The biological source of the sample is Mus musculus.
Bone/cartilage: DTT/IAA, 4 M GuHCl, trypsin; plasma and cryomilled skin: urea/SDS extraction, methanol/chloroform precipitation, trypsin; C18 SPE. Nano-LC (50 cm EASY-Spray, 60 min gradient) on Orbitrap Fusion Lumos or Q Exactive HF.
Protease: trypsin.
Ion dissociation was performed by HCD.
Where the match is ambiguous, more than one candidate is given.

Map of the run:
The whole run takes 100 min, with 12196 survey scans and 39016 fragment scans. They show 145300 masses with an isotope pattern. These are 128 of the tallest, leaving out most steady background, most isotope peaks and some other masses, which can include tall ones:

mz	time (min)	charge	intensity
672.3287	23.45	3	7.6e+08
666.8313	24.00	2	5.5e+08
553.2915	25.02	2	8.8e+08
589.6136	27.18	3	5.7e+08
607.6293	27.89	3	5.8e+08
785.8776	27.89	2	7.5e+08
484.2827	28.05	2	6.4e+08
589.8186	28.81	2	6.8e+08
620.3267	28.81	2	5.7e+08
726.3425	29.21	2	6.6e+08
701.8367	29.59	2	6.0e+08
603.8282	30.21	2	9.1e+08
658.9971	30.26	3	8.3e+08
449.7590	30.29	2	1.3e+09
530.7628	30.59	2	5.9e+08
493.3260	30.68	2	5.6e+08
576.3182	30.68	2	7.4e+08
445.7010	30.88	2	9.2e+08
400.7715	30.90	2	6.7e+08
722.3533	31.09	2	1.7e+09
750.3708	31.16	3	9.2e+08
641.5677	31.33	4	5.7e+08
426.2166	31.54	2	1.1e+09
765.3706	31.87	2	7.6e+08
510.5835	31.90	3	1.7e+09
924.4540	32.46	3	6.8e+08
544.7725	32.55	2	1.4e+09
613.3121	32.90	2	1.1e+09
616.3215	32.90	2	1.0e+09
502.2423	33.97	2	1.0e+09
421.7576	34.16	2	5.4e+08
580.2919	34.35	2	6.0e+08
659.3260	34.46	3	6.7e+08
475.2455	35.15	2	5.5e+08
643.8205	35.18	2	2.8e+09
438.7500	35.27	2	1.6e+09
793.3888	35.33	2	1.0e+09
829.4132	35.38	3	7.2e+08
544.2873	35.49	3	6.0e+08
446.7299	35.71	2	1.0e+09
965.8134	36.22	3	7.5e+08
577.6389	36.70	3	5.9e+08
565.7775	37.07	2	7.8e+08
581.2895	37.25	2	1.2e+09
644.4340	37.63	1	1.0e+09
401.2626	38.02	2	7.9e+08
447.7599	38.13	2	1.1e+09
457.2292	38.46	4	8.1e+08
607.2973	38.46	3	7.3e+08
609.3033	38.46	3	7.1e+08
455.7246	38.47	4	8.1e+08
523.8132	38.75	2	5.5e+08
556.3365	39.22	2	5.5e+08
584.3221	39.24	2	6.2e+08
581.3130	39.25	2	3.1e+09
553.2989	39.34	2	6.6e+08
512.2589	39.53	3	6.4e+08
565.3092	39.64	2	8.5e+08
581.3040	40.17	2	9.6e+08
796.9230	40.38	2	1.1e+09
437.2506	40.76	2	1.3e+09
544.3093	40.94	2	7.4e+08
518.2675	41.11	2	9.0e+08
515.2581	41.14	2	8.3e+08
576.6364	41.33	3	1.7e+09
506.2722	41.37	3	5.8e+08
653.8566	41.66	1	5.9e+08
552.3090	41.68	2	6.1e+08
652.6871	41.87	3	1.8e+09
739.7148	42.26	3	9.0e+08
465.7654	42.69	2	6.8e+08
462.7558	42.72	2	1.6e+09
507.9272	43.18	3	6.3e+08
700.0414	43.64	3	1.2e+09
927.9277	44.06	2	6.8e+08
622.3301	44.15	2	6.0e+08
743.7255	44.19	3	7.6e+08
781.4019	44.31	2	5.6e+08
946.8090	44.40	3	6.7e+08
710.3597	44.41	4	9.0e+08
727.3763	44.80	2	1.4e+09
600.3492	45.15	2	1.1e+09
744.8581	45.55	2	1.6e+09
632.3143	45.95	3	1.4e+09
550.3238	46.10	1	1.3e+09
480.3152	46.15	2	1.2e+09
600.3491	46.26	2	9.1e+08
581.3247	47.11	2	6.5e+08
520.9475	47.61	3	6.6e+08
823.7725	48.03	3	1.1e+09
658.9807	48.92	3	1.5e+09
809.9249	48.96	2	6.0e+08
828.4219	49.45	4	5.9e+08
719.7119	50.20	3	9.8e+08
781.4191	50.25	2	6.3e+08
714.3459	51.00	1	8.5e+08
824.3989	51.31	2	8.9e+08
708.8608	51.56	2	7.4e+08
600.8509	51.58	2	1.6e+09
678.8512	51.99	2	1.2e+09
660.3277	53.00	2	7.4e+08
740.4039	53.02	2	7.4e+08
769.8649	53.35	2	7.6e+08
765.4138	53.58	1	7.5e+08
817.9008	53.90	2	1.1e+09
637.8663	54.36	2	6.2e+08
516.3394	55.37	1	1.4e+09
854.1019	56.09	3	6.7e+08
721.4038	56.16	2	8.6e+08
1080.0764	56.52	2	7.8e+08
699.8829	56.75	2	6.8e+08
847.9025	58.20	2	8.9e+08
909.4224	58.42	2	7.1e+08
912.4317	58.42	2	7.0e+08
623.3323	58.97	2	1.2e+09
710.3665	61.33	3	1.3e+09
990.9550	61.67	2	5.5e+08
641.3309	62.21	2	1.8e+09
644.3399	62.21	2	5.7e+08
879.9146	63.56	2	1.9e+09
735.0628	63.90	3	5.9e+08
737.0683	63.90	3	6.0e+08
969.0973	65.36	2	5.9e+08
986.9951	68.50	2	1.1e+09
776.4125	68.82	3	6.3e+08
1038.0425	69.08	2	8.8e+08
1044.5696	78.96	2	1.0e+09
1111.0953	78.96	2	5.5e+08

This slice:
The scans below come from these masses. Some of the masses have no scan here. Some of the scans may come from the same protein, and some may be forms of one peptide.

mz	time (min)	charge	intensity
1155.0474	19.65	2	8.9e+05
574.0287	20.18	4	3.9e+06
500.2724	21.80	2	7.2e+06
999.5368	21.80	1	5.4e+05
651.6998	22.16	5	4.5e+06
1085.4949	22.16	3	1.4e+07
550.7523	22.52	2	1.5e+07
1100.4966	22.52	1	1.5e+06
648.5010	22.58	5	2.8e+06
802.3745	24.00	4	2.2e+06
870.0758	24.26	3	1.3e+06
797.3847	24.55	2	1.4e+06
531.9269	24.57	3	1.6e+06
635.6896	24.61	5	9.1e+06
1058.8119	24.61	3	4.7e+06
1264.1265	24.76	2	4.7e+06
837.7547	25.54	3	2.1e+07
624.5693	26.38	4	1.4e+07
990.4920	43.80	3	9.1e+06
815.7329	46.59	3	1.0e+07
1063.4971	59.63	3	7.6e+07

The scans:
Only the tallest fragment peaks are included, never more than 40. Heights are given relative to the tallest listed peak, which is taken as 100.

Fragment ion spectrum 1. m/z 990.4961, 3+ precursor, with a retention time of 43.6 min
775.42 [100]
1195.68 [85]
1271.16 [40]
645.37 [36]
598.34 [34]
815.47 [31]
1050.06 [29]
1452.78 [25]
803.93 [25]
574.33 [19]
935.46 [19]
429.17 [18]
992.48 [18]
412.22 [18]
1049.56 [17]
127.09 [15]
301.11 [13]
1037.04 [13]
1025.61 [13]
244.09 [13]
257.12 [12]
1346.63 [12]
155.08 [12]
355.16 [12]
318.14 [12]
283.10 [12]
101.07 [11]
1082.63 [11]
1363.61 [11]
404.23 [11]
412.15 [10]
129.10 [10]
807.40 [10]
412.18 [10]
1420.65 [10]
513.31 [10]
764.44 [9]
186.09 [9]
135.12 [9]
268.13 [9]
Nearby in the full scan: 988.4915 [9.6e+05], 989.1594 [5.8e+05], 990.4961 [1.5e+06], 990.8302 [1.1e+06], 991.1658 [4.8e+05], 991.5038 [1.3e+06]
Peptide call: GDAGQPGEKGPP[Oxidation]GAQGPP[Oxidation]GSP[Oxidation]GPLGIAGLTGAR
Match probability: 0.30
Other contenders: none found
Source protein: Collagen alpha-1(III) chain (Col3a1, P08121), if the peptide is right
Ion assignments:
- 404.23: y4
- 574.33: y6 +GL
- 645.37: y7 +A
- 815.47: y9 +GI
- 1025.61: y11 +PL
- 513.31: y11²⁺
- 1082.63: y12 +G
- 1195.68: y13 +P[Oxidation]
- 598.34: y13²⁺
- 1452.78: y16 +P[Oxidation]GS
- 775.42: y17²⁺ +P
- 803.93: y18²⁺ +G
- 1037.04: y23²⁺
- 1271.16: y28²⁺
- 244.09: b3 +GDA
- 301.11: b4 +G
- 429.17: b5 +Q
- 1363.61: b15
- 1420.65: b16 +G
- 283.10: b4-H2O
- 412.15: b5-NH3
- 412.18: b9-NH3²⁺
- 127.09: int PG-CO
- 155.08: int PG
- 186.09: int GQ
- 257.12: int AGQ
- 268.13: int GPP[Oxidation]
- 355.16: int PP[Oxidation]GS
- 412.22: int PGEK
- 101.07: immonium Q

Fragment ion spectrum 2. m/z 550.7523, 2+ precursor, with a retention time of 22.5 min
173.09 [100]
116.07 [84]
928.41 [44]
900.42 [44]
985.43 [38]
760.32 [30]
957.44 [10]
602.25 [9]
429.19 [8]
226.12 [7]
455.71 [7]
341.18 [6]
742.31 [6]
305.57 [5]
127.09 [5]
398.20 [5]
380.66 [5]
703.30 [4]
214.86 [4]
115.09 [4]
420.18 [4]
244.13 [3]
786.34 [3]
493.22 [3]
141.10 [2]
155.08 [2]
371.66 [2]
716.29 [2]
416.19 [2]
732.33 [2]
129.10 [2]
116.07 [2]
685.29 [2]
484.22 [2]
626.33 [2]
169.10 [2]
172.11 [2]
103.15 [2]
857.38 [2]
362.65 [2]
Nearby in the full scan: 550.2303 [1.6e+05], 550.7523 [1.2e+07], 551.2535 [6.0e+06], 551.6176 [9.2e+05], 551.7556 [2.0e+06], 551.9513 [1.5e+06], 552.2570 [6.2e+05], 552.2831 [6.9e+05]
Peptide call: SGDRGETGPAGP
Match probability: 0.99
Other contenders: none found
Source protein: Collagen alpha-1(III) chain (Col3a1, P08121)
Ion assignments:
- 116.07: y1 +P
- 173.09: y2 +G
- 244.13: y3 +A
- 341.18: y4 +P
- 398.20: y5 +G
- 416.19: b4
- 602.25: b6 +GE
- 703.30: b7 +T
- 760.32: b8 +G
- 380.66: b8²⁺
- 857.38: b9 +P
- 429.19: b9²⁺
- 928.41: b10 +A
- 985.43: b11 +G
- 493.22: b11²⁺
- 155.08: y2-H2O
- 226.12: y3-H2O
- 685.29: b7-H2O
- 742.31: b8-H2O
- 371.66: b8-H2O²⁺
- 420.18: b9-H2O²⁺
- 455.71: b10-H2O²⁺
- 484.22: b11-H2O²⁺
- 732.33: a8
- 900.42: a10
- 957.44: a11
- 141.10: int PA-CO
- 169.10: int PA

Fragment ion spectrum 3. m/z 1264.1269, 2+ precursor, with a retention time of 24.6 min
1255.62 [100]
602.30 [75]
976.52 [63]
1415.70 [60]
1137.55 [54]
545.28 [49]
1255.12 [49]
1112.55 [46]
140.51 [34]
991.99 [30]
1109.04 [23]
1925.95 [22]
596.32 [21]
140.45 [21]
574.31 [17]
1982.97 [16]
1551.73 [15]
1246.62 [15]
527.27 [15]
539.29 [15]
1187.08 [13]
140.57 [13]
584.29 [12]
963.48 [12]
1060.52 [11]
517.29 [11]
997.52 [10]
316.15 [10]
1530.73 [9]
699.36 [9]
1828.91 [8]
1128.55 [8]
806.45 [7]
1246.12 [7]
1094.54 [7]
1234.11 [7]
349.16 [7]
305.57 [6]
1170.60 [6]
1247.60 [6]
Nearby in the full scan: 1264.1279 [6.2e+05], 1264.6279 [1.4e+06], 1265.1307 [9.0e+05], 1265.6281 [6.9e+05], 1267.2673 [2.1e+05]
Peptide call: GPVGPHGPP[Oxidation]GKDGTSGHP[Oxidation]GPIGPP[Oxidation]GPR
Match probability: 0.55
Other contenders: none found
Source protein: Collagen alpha-1(III) chain (Col3a1, P08121), if the peptide is right
Ion assignments:
- 539.29: y5
- 596.32: y6 +G
- 806.45: y8 +PI
- 976.52: y10 +P[Oxidation]G
- 1170.60: y12 +GH
- 1415.70: y15 +GTS
- 1530.73: y16 +D
- 1828.91: y19 +P[Oxidation]GK
- 1925.95: y20 +P
- 963.48: y20²⁺
- 1982.97: y21 +G
- 991.99: y21²⁺
- 1060.52: y22²⁺ +H
- 1109.04: y23²⁺ +P
- 1137.55: y24²⁺ +G
- 1187.08: y25²⁺ +V
- 545.28: b6
- 602.30: b7 +G
- 699.36: b8 +P
- 997.52: b11 +P[Oxidation]GK
- 1112.55: b12 +D
- 1551.73: b17
- 1128.55: b25²⁺
- 527.27: b6-H2O
- 584.29: b7-H2O
- 1094.54: b12-H2O
- 517.29: a6
- 574.31: a7
- 1255.12: prec-H2O²⁺
- 1255.62: prec-NH3²⁺
- 349.16: int GPHG

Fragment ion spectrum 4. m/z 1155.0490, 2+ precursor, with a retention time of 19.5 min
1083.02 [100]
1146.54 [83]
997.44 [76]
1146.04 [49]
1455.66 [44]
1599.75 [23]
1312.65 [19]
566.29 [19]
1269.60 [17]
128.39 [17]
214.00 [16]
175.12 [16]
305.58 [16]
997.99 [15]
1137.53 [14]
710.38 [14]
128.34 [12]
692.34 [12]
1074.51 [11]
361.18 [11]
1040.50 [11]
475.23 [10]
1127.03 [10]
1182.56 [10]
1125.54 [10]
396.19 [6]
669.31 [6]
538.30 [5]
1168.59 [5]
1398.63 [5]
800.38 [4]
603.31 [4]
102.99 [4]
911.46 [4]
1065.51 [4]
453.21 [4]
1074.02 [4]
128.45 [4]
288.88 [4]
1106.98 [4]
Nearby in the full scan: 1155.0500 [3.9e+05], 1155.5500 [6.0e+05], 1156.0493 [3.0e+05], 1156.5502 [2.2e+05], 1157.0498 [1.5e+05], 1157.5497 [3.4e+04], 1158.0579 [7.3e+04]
Peptide call: GSP[Oxidation]GP[Oxidation]QGIKGESGKP[Oxidation]GASGHNGER
Match probability: 0.35
Other contenders: none found
Source protein: Collagen alpha-1(III) chain (Col3a1, P08121), if the peptide is right
Ion assignments:
- 175.12: y1 +R
- 361.18: y3 +GE
- 475.23: y4 +N
- 669.31: y6 +GH
- 997.44: y10
- 1125.54: y11 +K
- 1182.56: y12 +G
- 1269.60: y13 +S
- 1398.63: y14 +E
- 1455.66: y15 +G
- 997.99: y20²⁺
- 1083.02: y22²⁺ +P[Oxidation]G
- 911.46: b10
- 1040.50: b11 +E
- 1312.65: b14 +SGK
- 1074.02: y22-H2O²⁺
- 1074.51: y22-NH3²⁺
- 1146.04: prec-H2O²⁺
- 1146.54: prec-NH3²⁺

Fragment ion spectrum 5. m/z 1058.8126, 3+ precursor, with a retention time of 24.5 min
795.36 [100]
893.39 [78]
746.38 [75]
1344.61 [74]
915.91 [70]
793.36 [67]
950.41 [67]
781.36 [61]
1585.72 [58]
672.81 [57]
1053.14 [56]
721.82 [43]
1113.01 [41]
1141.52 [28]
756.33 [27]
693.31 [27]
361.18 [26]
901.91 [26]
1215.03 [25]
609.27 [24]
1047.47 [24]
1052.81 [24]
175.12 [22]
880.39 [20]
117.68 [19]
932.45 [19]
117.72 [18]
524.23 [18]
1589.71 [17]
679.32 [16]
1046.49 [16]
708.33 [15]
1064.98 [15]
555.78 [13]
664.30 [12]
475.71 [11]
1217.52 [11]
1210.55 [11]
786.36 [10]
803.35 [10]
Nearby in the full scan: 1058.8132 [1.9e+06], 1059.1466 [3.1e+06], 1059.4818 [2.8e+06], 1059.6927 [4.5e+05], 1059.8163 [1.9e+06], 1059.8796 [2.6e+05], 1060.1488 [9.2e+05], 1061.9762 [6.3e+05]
Peptide call: no confident match

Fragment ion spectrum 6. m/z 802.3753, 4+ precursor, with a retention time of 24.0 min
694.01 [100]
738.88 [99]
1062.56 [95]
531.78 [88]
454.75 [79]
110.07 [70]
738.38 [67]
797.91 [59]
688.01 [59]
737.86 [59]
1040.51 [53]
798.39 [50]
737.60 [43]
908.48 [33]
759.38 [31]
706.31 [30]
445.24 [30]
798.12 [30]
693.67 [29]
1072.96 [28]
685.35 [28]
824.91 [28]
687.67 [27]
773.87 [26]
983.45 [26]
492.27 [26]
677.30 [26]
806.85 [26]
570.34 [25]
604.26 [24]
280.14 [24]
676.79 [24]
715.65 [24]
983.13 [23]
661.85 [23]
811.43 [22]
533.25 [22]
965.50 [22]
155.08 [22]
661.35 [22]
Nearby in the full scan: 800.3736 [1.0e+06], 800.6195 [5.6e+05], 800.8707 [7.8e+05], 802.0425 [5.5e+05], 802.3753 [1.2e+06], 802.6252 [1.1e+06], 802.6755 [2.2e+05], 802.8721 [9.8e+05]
Peptide call: DGSPGGKGDRGENGSP[Oxidation]GAPGAP[Oxidation]GHPGPP[Oxidation]GPVGPSGK
Match probability: 0.15
Other contenders: DGSP[Oxidation]GGKGDRGENGSPGAPGAP[Oxidation]GHPGPP[Oxidation]GPVGPSGK [0.15]
Source protein: Collagen alpha-1(III) chain (Col3a1, P08121), if the peptide is right
Ion assignments (first sequence):
- 445.24: y5
- 811.43: y9
- 908.48: y10 +P
- 454.75: y10²⁺
- 965.50: y11 +G
- 1062.56: y12 +P
- 531.78: y12²⁺
- 685.35: y15²⁺ +P[Oxidation]GH
- 797.91: y18²⁺ +PGA
- 983.13: y33³⁺
- 737.60: y33⁴⁺
- 806.85: b18²⁺
- 1072.96: b24²⁺
- 715.65: b24³⁺
- 824.91: y19-NH3²⁺
- 798.12: prec-NH3⁴⁺
- 155.08: int PG
- 533.25: int PGAP[Oxidation]GH
- 110.07: immonium H
- 737.86: y33⁴⁺ iso1

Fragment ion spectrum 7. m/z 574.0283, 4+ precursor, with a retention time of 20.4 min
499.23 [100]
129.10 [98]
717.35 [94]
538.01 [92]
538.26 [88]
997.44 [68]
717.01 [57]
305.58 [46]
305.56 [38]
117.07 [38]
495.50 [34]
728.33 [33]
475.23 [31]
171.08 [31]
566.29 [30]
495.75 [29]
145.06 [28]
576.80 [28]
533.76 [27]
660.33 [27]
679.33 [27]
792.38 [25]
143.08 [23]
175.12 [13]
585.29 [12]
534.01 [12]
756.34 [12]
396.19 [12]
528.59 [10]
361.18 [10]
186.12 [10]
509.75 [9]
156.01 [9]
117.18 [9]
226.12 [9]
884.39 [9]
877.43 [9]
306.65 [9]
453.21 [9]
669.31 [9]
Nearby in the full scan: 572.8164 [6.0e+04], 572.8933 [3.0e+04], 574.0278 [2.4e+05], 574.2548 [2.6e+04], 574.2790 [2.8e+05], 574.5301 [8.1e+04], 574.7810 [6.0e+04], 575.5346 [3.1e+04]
Peptide call: GSP[Oxidation]GPQGIKGESGKP[Oxidation]GASGHNGER
Match probability: 0.65
Other contenders: none found
Source protein: Collagen alpha-1(III) chain (Col3a1, P08121), if the peptide is right
Ion assignments:
- 175.12: y1 +R
- 361.18: y3 +GE
- 475.23: y4 +N
- 306.65: y5²⁺ +H
- 669.31: y6 +G
- 756.34: y7 +S
- 884.39: y9 +GA
- 997.44: y10 +P[Oxidation]
- 499.23: y10²⁺
- 728.33: y15²⁺
- 792.38: y16²⁺ +K
- 528.59: y16³⁺
- 877.43: y18²⁺ +GI
- 585.29: y18³⁺
- 660.33: y20³⁺ +PQ
- 679.33: y21³⁺ +G
- 509.75: y21⁴⁺
- 717.01: y22³⁺ +P[Oxidation]
- 538.01: y22⁴⁺
- 145.06: b2 +GS
- 117.07: a2
- 143.08: int P[Oxidation]G-CO
- 171.08: int P[Oxidation]G
- 186.12: int KG
- 226.12: int PQ
- 396.19: int P[Oxidation]GPQ
- 453.21: int P[Oxidation]GPQG
- 566.29: int P[Oxidation]GPQGI
- 538.26: y22⁴⁺ iso1
- 717.35: y22³⁺ iso1

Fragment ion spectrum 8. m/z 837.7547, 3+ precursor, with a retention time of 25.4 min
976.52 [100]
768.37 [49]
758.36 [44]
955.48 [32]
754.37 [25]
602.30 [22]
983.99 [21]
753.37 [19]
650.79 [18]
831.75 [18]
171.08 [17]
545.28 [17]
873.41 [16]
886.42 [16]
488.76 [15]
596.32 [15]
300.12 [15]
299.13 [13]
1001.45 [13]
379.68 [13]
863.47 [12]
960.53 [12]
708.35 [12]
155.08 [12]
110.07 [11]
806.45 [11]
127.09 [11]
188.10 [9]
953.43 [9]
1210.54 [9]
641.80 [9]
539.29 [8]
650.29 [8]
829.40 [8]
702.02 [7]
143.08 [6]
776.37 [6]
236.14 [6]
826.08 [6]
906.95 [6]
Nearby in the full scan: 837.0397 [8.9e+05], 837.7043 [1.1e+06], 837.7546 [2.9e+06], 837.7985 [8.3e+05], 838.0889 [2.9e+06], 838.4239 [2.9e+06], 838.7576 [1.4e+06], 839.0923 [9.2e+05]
Peptide call: GPVGPHGPPGKDGTSGHP[Oxidation]GPIGPP[Oxidation]GPR
Match probability: 0.35
Other contenders: none found
Source protein: Collagen alpha-1(III) chain (Col3a1, P08121), if the peptide is right
Ion assignments:
- 539.29: y5
- 596.32: y6 +G
- 806.45: y8 +PI
- 863.47: y9 +G
- 976.52: y10 +P[Oxidation]
- 488.76: y10²⁺
- 708.35: y15²⁺
- 906.95: y19²⁺
- 955.48: y20²⁺ +P
- 983.99: y21²⁺ +G
- 753.37: y24³⁺ +GPH
- 155.08: b2 +GP
- 545.28: b6
- 602.30: b7 +G
- 768.37: b17²⁺
- 236.14: b3-H2O
- 127.09: a2
- 831.75: prec-H2O³⁺
- 143.08: int P[Oxidation]G-CO
- 171.08: int P[Oxidation]G
- 110.07: immonium H

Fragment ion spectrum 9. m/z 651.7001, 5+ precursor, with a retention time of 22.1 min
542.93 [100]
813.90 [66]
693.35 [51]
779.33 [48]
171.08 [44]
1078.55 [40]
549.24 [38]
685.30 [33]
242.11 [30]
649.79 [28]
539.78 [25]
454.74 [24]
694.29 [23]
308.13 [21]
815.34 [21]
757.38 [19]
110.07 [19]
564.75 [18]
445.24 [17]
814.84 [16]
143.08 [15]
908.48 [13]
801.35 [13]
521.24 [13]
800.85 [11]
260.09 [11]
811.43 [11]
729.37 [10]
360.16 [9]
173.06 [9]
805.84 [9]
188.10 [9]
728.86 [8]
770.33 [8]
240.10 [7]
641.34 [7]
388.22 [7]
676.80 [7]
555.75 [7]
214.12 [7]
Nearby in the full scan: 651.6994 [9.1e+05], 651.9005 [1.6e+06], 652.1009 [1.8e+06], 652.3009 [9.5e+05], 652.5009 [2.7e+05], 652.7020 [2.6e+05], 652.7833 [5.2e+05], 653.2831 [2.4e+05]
Peptide call: DGSP[Oxidation]GGKGDRGENGSP[Oxidation]GAP[Oxidation]GAP[Oxidation]GHP[Oxidation]GPP[Oxidation]GPVGPSGK
Match probability: 0.30
Other contenders: none found
Source protein: Collagen alpha-1(III) chain (Col3a1, P08121), if the peptide is right
Ion assignments:
- 388.22: y4
- 445.24: y5 +G
- 811.43: y9
- 908.48: y10 +P
- 454.74: y10²⁺
- 1078.55: y12 +P[Oxidation]G
- 539.78: y12²⁺
- 693.35: y15²⁺ +P[Oxidation]GH
- 728.86: y16²⁺ +A
- 757.38: y17²⁺ +G
- 813.90: y18²⁺ +P[Oxidation]
- 542.93: y18³⁺
- 173.06: b2 +DG
- 260.09: b3 +S
- 694.29: b15²⁺
- 779.33: b17²⁺ +P[Oxidation]G
- 814.84: b18²⁺ +A
- 214.12: y5-H2O²⁺
- 770.33: b17-H2O²⁺
- 805.84: b18-H2O²⁺
- 143.08: int P[Oxidation]G-CO
- 171.08: int P[Oxidation]G
- 242.11: int P[Oxidation]GA
- 308.13: int P[Oxidation]GH
- 549.24: int P[Oxidation]GAP[Oxidation]GH
- 110.07: immonium H
- 729.37: y16²⁺ iso1
- 815.34: b18²⁺ iso1

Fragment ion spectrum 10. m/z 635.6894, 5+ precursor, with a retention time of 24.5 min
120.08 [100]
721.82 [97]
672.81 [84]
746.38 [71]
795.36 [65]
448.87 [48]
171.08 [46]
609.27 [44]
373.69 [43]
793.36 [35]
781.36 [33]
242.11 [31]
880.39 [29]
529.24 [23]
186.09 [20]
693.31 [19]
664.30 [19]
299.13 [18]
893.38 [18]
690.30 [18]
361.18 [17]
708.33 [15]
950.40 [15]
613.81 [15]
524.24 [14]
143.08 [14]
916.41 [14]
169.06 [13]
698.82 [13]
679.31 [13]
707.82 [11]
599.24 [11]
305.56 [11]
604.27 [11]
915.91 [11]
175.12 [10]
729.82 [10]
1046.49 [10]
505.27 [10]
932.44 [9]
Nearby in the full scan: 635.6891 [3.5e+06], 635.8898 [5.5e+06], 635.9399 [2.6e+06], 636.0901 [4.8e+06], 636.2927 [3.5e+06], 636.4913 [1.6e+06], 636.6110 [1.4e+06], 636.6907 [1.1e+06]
Peptide call: unidentified

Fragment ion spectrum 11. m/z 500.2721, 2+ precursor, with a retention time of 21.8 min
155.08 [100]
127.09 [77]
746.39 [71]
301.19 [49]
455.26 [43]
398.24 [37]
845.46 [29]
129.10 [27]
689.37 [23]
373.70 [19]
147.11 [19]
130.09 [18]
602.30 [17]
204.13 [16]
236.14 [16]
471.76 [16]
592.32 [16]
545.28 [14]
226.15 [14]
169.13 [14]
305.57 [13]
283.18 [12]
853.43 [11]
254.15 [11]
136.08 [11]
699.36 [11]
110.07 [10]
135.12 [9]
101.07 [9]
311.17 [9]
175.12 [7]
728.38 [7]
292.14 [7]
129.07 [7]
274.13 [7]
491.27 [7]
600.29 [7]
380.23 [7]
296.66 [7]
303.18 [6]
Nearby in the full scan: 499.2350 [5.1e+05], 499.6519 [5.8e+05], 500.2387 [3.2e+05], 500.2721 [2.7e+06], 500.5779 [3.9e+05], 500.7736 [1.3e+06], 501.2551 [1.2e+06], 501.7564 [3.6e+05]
Peptide call: GPVGPHGPPGK
Match probability: 0.99
Other contenders: none found
Source protein: Collagen alpha-1(III) chain (Col3a1, P08121)
Ion assignments:
- 147.11: y1 +K
- 204.13: y2 +G
- 301.19: y3 +P
- 398.24: y4 +P
- 455.26: y5 +G
- 592.32: y6 +H
- 296.66: y6²⁺
- 689.37: y7 +P
- 746.39: y8 +G
- 373.70: y8²⁺
- 845.46: y9 +V
- 471.76: y10²⁺ +P
- 155.08: b2 +GP
- 254.15: b3 +V
- 311.17: b4 +G
- 545.28: b6 +PH
- 602.30: b7 +G
- 699.36: b8 +P
- 853.43: b10 +PG
- 129.10: y1-H2O
- 130.09: y1-NH3
- 283.18: y3-H2O
- 380.23: y4-H2O
- 236.14: b3-H2O
- 127.09: a2
- 226.15: a3
- 491.27: prec-H2O²⁺
- 292.14: int GPH
- 110.07: immonium H

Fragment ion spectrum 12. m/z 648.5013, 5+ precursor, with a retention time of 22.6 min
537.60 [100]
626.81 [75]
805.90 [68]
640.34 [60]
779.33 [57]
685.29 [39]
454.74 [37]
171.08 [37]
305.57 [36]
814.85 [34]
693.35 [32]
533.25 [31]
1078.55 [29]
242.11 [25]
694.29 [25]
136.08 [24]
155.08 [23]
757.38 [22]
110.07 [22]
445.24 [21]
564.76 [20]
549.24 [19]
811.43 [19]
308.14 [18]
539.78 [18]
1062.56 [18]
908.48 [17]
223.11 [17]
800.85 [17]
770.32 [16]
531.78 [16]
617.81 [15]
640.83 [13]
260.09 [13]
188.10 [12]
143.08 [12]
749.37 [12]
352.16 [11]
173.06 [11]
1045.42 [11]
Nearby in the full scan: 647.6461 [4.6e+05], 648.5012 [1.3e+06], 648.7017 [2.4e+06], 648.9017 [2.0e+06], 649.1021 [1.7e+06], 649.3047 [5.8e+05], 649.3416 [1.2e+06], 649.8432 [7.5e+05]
Peptide call: DGSP[Oxidation]GGKGDRGENGSP[Oxidation]GAPGAP[Oxidation]GHP[Oxidation]GPP[Oxidation]GPVGPSGK
Match probability: 0.30
Other contenders: DGSP[Oxidation]GGKGDRGENGSP[Oxidation]GAP[Oxidation]GAPGHP[Oxidation]GPP[Oxidation]GPVGPSGK [0.05]
Source protein: Collagen alpha-1(III) chain (Col3a1, P08121), if the peptide is right
Ion assignments (first sequence):
- 445.24: y5
- 811.43: y9
- 908.48: y10 +P
- 454.74: y10²⁺
- 1078.55: y12 +P[Oxidation]G
- 539.78: y12²⁺
- 693.35: y15²⁺ +P[Oxidation]GH
- 757.38: y17²⁺ +GA
- 805.90: y18²⁺ +P
- 537.60: y18³⁺
- 173.06: b2 +DG
- 260.09: b3 +S
- 694.29: b15²⁺
- 779.33: b17²⁺ +P[Oxidation]G
- 814.85: b18²⁺ +A
- 685.29: b15-H2O²⁺
- 770.32: b17-H2O²⁺
- 143.08: int P[Oxidation]G-CO
- 155.08: int PG
- 171.08: int P[Oxidation]G
- 242.11: int P[Oxidation]GA
- 308.14: int P[Oxidation]GH
- 533.25: int PGAP[Oxidation]GH
- 110.07: immonium H

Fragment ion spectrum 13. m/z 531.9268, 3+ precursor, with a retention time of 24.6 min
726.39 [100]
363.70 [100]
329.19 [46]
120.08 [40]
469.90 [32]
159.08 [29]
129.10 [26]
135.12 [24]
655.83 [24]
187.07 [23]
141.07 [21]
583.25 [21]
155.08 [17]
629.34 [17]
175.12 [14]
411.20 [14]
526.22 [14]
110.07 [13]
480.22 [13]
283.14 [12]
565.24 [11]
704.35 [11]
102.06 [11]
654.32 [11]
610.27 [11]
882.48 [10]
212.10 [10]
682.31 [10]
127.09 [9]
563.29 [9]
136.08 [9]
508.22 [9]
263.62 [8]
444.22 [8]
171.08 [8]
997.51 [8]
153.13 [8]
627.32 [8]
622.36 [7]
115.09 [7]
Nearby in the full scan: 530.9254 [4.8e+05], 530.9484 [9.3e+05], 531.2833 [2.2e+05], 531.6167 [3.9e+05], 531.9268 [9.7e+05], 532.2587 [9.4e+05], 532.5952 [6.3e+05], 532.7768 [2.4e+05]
Peptide call: GEPGGAGADGVPGKDGPR
Match probability: 0.99
Other contenders: none found
Source protein: Collagen alpha-1(III) chain (Col3a1, P08121)
Ion assignments:
- 175.12: y1 +R
- 329.19: y3 +GP
- 444.22: y4 +D
- 629.34: y6 +GK
- 726.39: y7 +P
- 363.70: y7²⁺
- 882.48: y9 +GV
- 997.51: y10 +D
- 563.29: y12²⁺ +GA
- 627.32: y14²⁺ +GA
- 655.83: y15²⁺ +G
- 704.35: y16²⁺ +P
- 469.90: y16³⁺
- 187.07: b2 +GE
- 526.22: b7
- 508.22: b7-H2O
- 159.08: a2
- 127.09: int PG-CO
- 155.08: int PG
- 212.10: int PGG
- 283.14: int PGGA
- 411.20: int PGGAGA
- 102.06: immonium E

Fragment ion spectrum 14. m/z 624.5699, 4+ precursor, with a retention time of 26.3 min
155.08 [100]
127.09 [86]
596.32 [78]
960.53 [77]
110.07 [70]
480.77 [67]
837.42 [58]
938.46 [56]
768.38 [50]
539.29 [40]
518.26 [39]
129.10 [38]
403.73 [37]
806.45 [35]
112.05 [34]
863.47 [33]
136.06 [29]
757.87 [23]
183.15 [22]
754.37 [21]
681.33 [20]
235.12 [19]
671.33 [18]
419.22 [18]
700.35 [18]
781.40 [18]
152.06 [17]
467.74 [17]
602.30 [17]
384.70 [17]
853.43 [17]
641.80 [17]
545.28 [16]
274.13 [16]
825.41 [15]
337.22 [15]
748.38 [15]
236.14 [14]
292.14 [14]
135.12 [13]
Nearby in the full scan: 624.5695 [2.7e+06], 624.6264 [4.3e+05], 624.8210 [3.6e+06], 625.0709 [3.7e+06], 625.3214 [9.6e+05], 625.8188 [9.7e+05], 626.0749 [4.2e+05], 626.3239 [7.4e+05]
Peptide call: GPVGPHGPPGKDGTSGHPGPIGPP[Oxidation]GPR
Match probability: 0.35
Other contenders: none found
Source protein: Collagen alpha-1(III) chain (Col3a1, P08121), if the peptide is right
Ion assignments:
- 539.29: y5
- 596.32: y6 +G
- 806.45: y8 +PI
- 403.73: y8²⁺
- 863.47: y9 +G
- 960.53: y10 +P
- 480.77: y10²⁺
- 700.35: y15²⁺
- 757.87: y16²⁺ +D
- 155.08: b2 +GP
- 545.28: b6
- 602.30: b7 +G
- 853.43: b10 +PPG
- 671.33: b15²⁺
- 768.38: b17²⁺ +GH
- 236.14: b3-H2O
- 127.09: a2
- 235.12: int PH
- 292.14: int GPH
- 110.07: immonium H

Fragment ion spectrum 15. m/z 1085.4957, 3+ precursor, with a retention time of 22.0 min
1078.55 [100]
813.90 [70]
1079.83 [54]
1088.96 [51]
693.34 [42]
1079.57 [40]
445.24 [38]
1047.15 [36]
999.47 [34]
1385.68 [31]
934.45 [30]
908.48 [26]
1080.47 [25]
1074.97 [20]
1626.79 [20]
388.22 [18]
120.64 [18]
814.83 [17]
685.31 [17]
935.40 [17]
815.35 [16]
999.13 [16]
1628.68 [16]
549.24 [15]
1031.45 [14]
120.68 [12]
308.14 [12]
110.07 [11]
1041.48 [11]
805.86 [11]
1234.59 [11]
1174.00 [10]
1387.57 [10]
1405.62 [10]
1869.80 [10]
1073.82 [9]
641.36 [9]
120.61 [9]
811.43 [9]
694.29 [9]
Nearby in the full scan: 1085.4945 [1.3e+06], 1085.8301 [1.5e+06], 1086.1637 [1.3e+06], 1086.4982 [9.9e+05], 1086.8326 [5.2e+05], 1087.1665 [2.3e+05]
Peptide call: DGSP[Oxidation]GGKGDRGENGSP[Oxidation]GAP[Oxidation]GAP[Oxidation]GHP[Oxidation]GPP[Oxidation]GPVGPSGK
Match probability: 0.30
Other contenders: none found
Source protein: Collagen alpha-1(III) chain (Col3a1, P08121), if the peptide is right
Ion assignments:
- 388.22: y4
- 445.24: y5 +G
- 641.36: y7 +PV
- 811.43: y9 +P[Oxidation]G
- 908.48: y10 +P
- 1078.55: y12 +P[Oxidation]G
- 1385.68: y15 +P[Oxidation]GH
- 693.34: y15²⁺
- 1626.79: y18 +P[Oxidation]GA
- 813.90: y18²⁺
- 934.45: y21²⁺ +P[Oxidation]GA
- 1234.59: y27²⁺
- 999.13: y33³⁺
- 1047.15: y35³⁺ +GS
- 694.29: b15²⁺
- 1628.68: b18 +P[Oxidation]GA
- 1869.80: b21 +P[Oxidation]GA
- 935.40: b21²⁺
- 1088.96: b24²⁺ +P[Oxidation]GH
- 1174.00: b26²⁺ +P[Oxidation]G
- 1405.62: b31²⁺
- 1079.83: prec-NH3³⁺
- 308.14: int P[Oxidation]GH
- 549.24: int P[Oxidation]GAP[Oxidation]GH
- 110.07: immonium H
- 999.47: y33³⁺ iso1

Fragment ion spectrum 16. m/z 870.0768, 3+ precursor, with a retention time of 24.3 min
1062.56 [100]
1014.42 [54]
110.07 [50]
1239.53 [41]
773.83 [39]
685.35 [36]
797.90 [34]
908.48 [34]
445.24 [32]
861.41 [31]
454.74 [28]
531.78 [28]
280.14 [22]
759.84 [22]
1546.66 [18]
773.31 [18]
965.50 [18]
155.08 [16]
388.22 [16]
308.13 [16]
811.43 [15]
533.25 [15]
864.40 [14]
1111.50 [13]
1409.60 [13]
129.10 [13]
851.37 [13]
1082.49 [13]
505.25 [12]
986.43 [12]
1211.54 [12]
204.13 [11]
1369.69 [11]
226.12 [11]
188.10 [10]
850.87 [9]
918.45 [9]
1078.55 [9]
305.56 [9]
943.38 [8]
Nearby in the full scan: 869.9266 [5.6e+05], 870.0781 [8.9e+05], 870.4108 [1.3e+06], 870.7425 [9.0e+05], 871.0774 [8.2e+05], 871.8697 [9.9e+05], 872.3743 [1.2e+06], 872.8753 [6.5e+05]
Peptide call: GDRGENGSP[Oxidation]GAPGAP[Oxidation]GHPGPP[Oxidation]GPVGPSGK
Match probability: 0.35
Other contenders: none found
Source protein: Collagen alpha-1(III) chain (Col3a1, P08121), if the peptide is right
Ion assignments:
- 204.13: y2 +GK
- 388.22: y4 +PS
- 445.24: y5 +G
- 811.43: y9
- 908.48: y10 +P
- 454.74: y10²⁺
- 965.50: y11 +G
- 1062.56: y12 +P
- 531.78: y12²⁺
- 1369.69: y15 +P[Oxidation]GH
- 685.35: y15²⁺
- 797.90: y18²⁺ +PGA
- 918.45: y21²⁺ +P[Oxidation]GA
- 773.31: b8
- 943.38: b10 +P[Oxidation]G
- 1014.42: b11 +A
- 1239.53: b14 +PGA
- 1409.60: b16 +P[Oxidation]G
- 1546.66: b17 +H
- 773.83: b17²⁺
- 850.87: b19²⁺ +PG
- 1082.49: b24²⁺
- 129.10: y1-H2O
- 986.43: a11
- 1211.54: a14
- 864.40: prec-NH3³⁺
- 155.08: int PG
- 226.12: int GAP
- 308.13: int P[Oxidation]GH
- 533.25: int PGAP[Oxidation]GH
- 110.07: immonium H
- 851.37: b19²⁺ iso1

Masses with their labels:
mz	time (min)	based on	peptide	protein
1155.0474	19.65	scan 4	GSP[Oxidation]GP[Oxidation]QGIKGESGKP[Oxidation]GASGHNGER (only a guess)	Col3a1, if the peptide is right
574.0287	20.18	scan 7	GSP[Oxidation]GPQGIKGESGKP[Oxidation]GASGHNGER (uncertain)	Col3a1, if the peptide is right
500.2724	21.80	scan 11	GPVGPHGPPGK	Col3a1
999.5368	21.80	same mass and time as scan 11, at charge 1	GPVGPHGPPGK	Col3a1
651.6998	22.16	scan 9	DGSP[Oxidation]GGKGDRGENGSP[Oxidation]GAP[Oxidation]GAP[Oxidation]GHP[Oxidation]GPP[Oxidation]GPVGPSGK (only a guess)	Col3a1, if the peptide is right
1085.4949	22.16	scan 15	DGSP[Oxidation]GGKGDRGENGSP[Oxidation]GAP[Oxidation]GAP[Oxidation]GHP[Oxidation]GPP[Oxidation]GPVGPSGK (only a guess)	Col3a1, if the peptide is right
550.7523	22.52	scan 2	SGDRGETGPAGP	Col3a1
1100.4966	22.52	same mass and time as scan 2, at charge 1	SGDRGETGPAGP	Col3a1
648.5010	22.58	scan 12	DGSP[Oxidation]GGKGDRGENGSP[Oxidation]GAPGAP[Oxidation]GHP[Oxidation]GPP[Oxidation]GPVGPSGK (only a guess)	Col3a1, if the peptide is right
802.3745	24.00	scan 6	DGSPGGKGDRGENGSP[Oxidation]GAPGAP[Oxidation]GHPGPP[Oxidation]GPVGPSGK (only a guess)	Col3a1, if the peptide is right
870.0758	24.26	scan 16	GDRGENGSP[Oxidation]GAPGAP[Oxidation]GHPGPP[Oxidation]GPVGPSGK (only a guess)	Col3a1, if the peptide is right
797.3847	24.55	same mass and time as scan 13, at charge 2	GEPGGAGADGVPGKDGPR	Col3a1
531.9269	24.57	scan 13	GEPGGAGADGVPGKDGPR	Col3a1
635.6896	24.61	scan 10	no label	-
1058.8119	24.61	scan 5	no label	-
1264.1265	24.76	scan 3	GPVGPHGPP[Oxidation]GKDGTSGHP[Oxidation]GPIGPP[Oxidation]GPR (uncertain)	Col3a1, if the peptide is right
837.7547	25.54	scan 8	GPVGPHGPPGKDGTSGHP[Oxidation]GPIGPP[Oxidation]GPR (only a guess)	Col3a1, if the peptide is right
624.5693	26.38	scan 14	GPVGPHGPPGKDGTSGHPGPIGPP[Oxidation]GPR (only a guess)	Col3a1, if the peptide is right
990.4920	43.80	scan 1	GDAGQPGEKGPP[Oxidation]GAQGPP[Oxidation]GSP[Oxidation]GPLGIAGLTGAR (only a guess)	Col3a1, if the peptide is right
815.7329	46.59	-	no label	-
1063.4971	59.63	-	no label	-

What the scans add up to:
- Scans 2, 11 and 13: 3 peptides of Collagen alpha-1(III) chain (Col3a1, P08121). These scans cover residues 743-760, 1060-1071 and 1139-1149 of its 1464 residues. Scans 1, 3, 4, 6, 7, 8, 9, 12, 14, 15 and 16 may belong here too.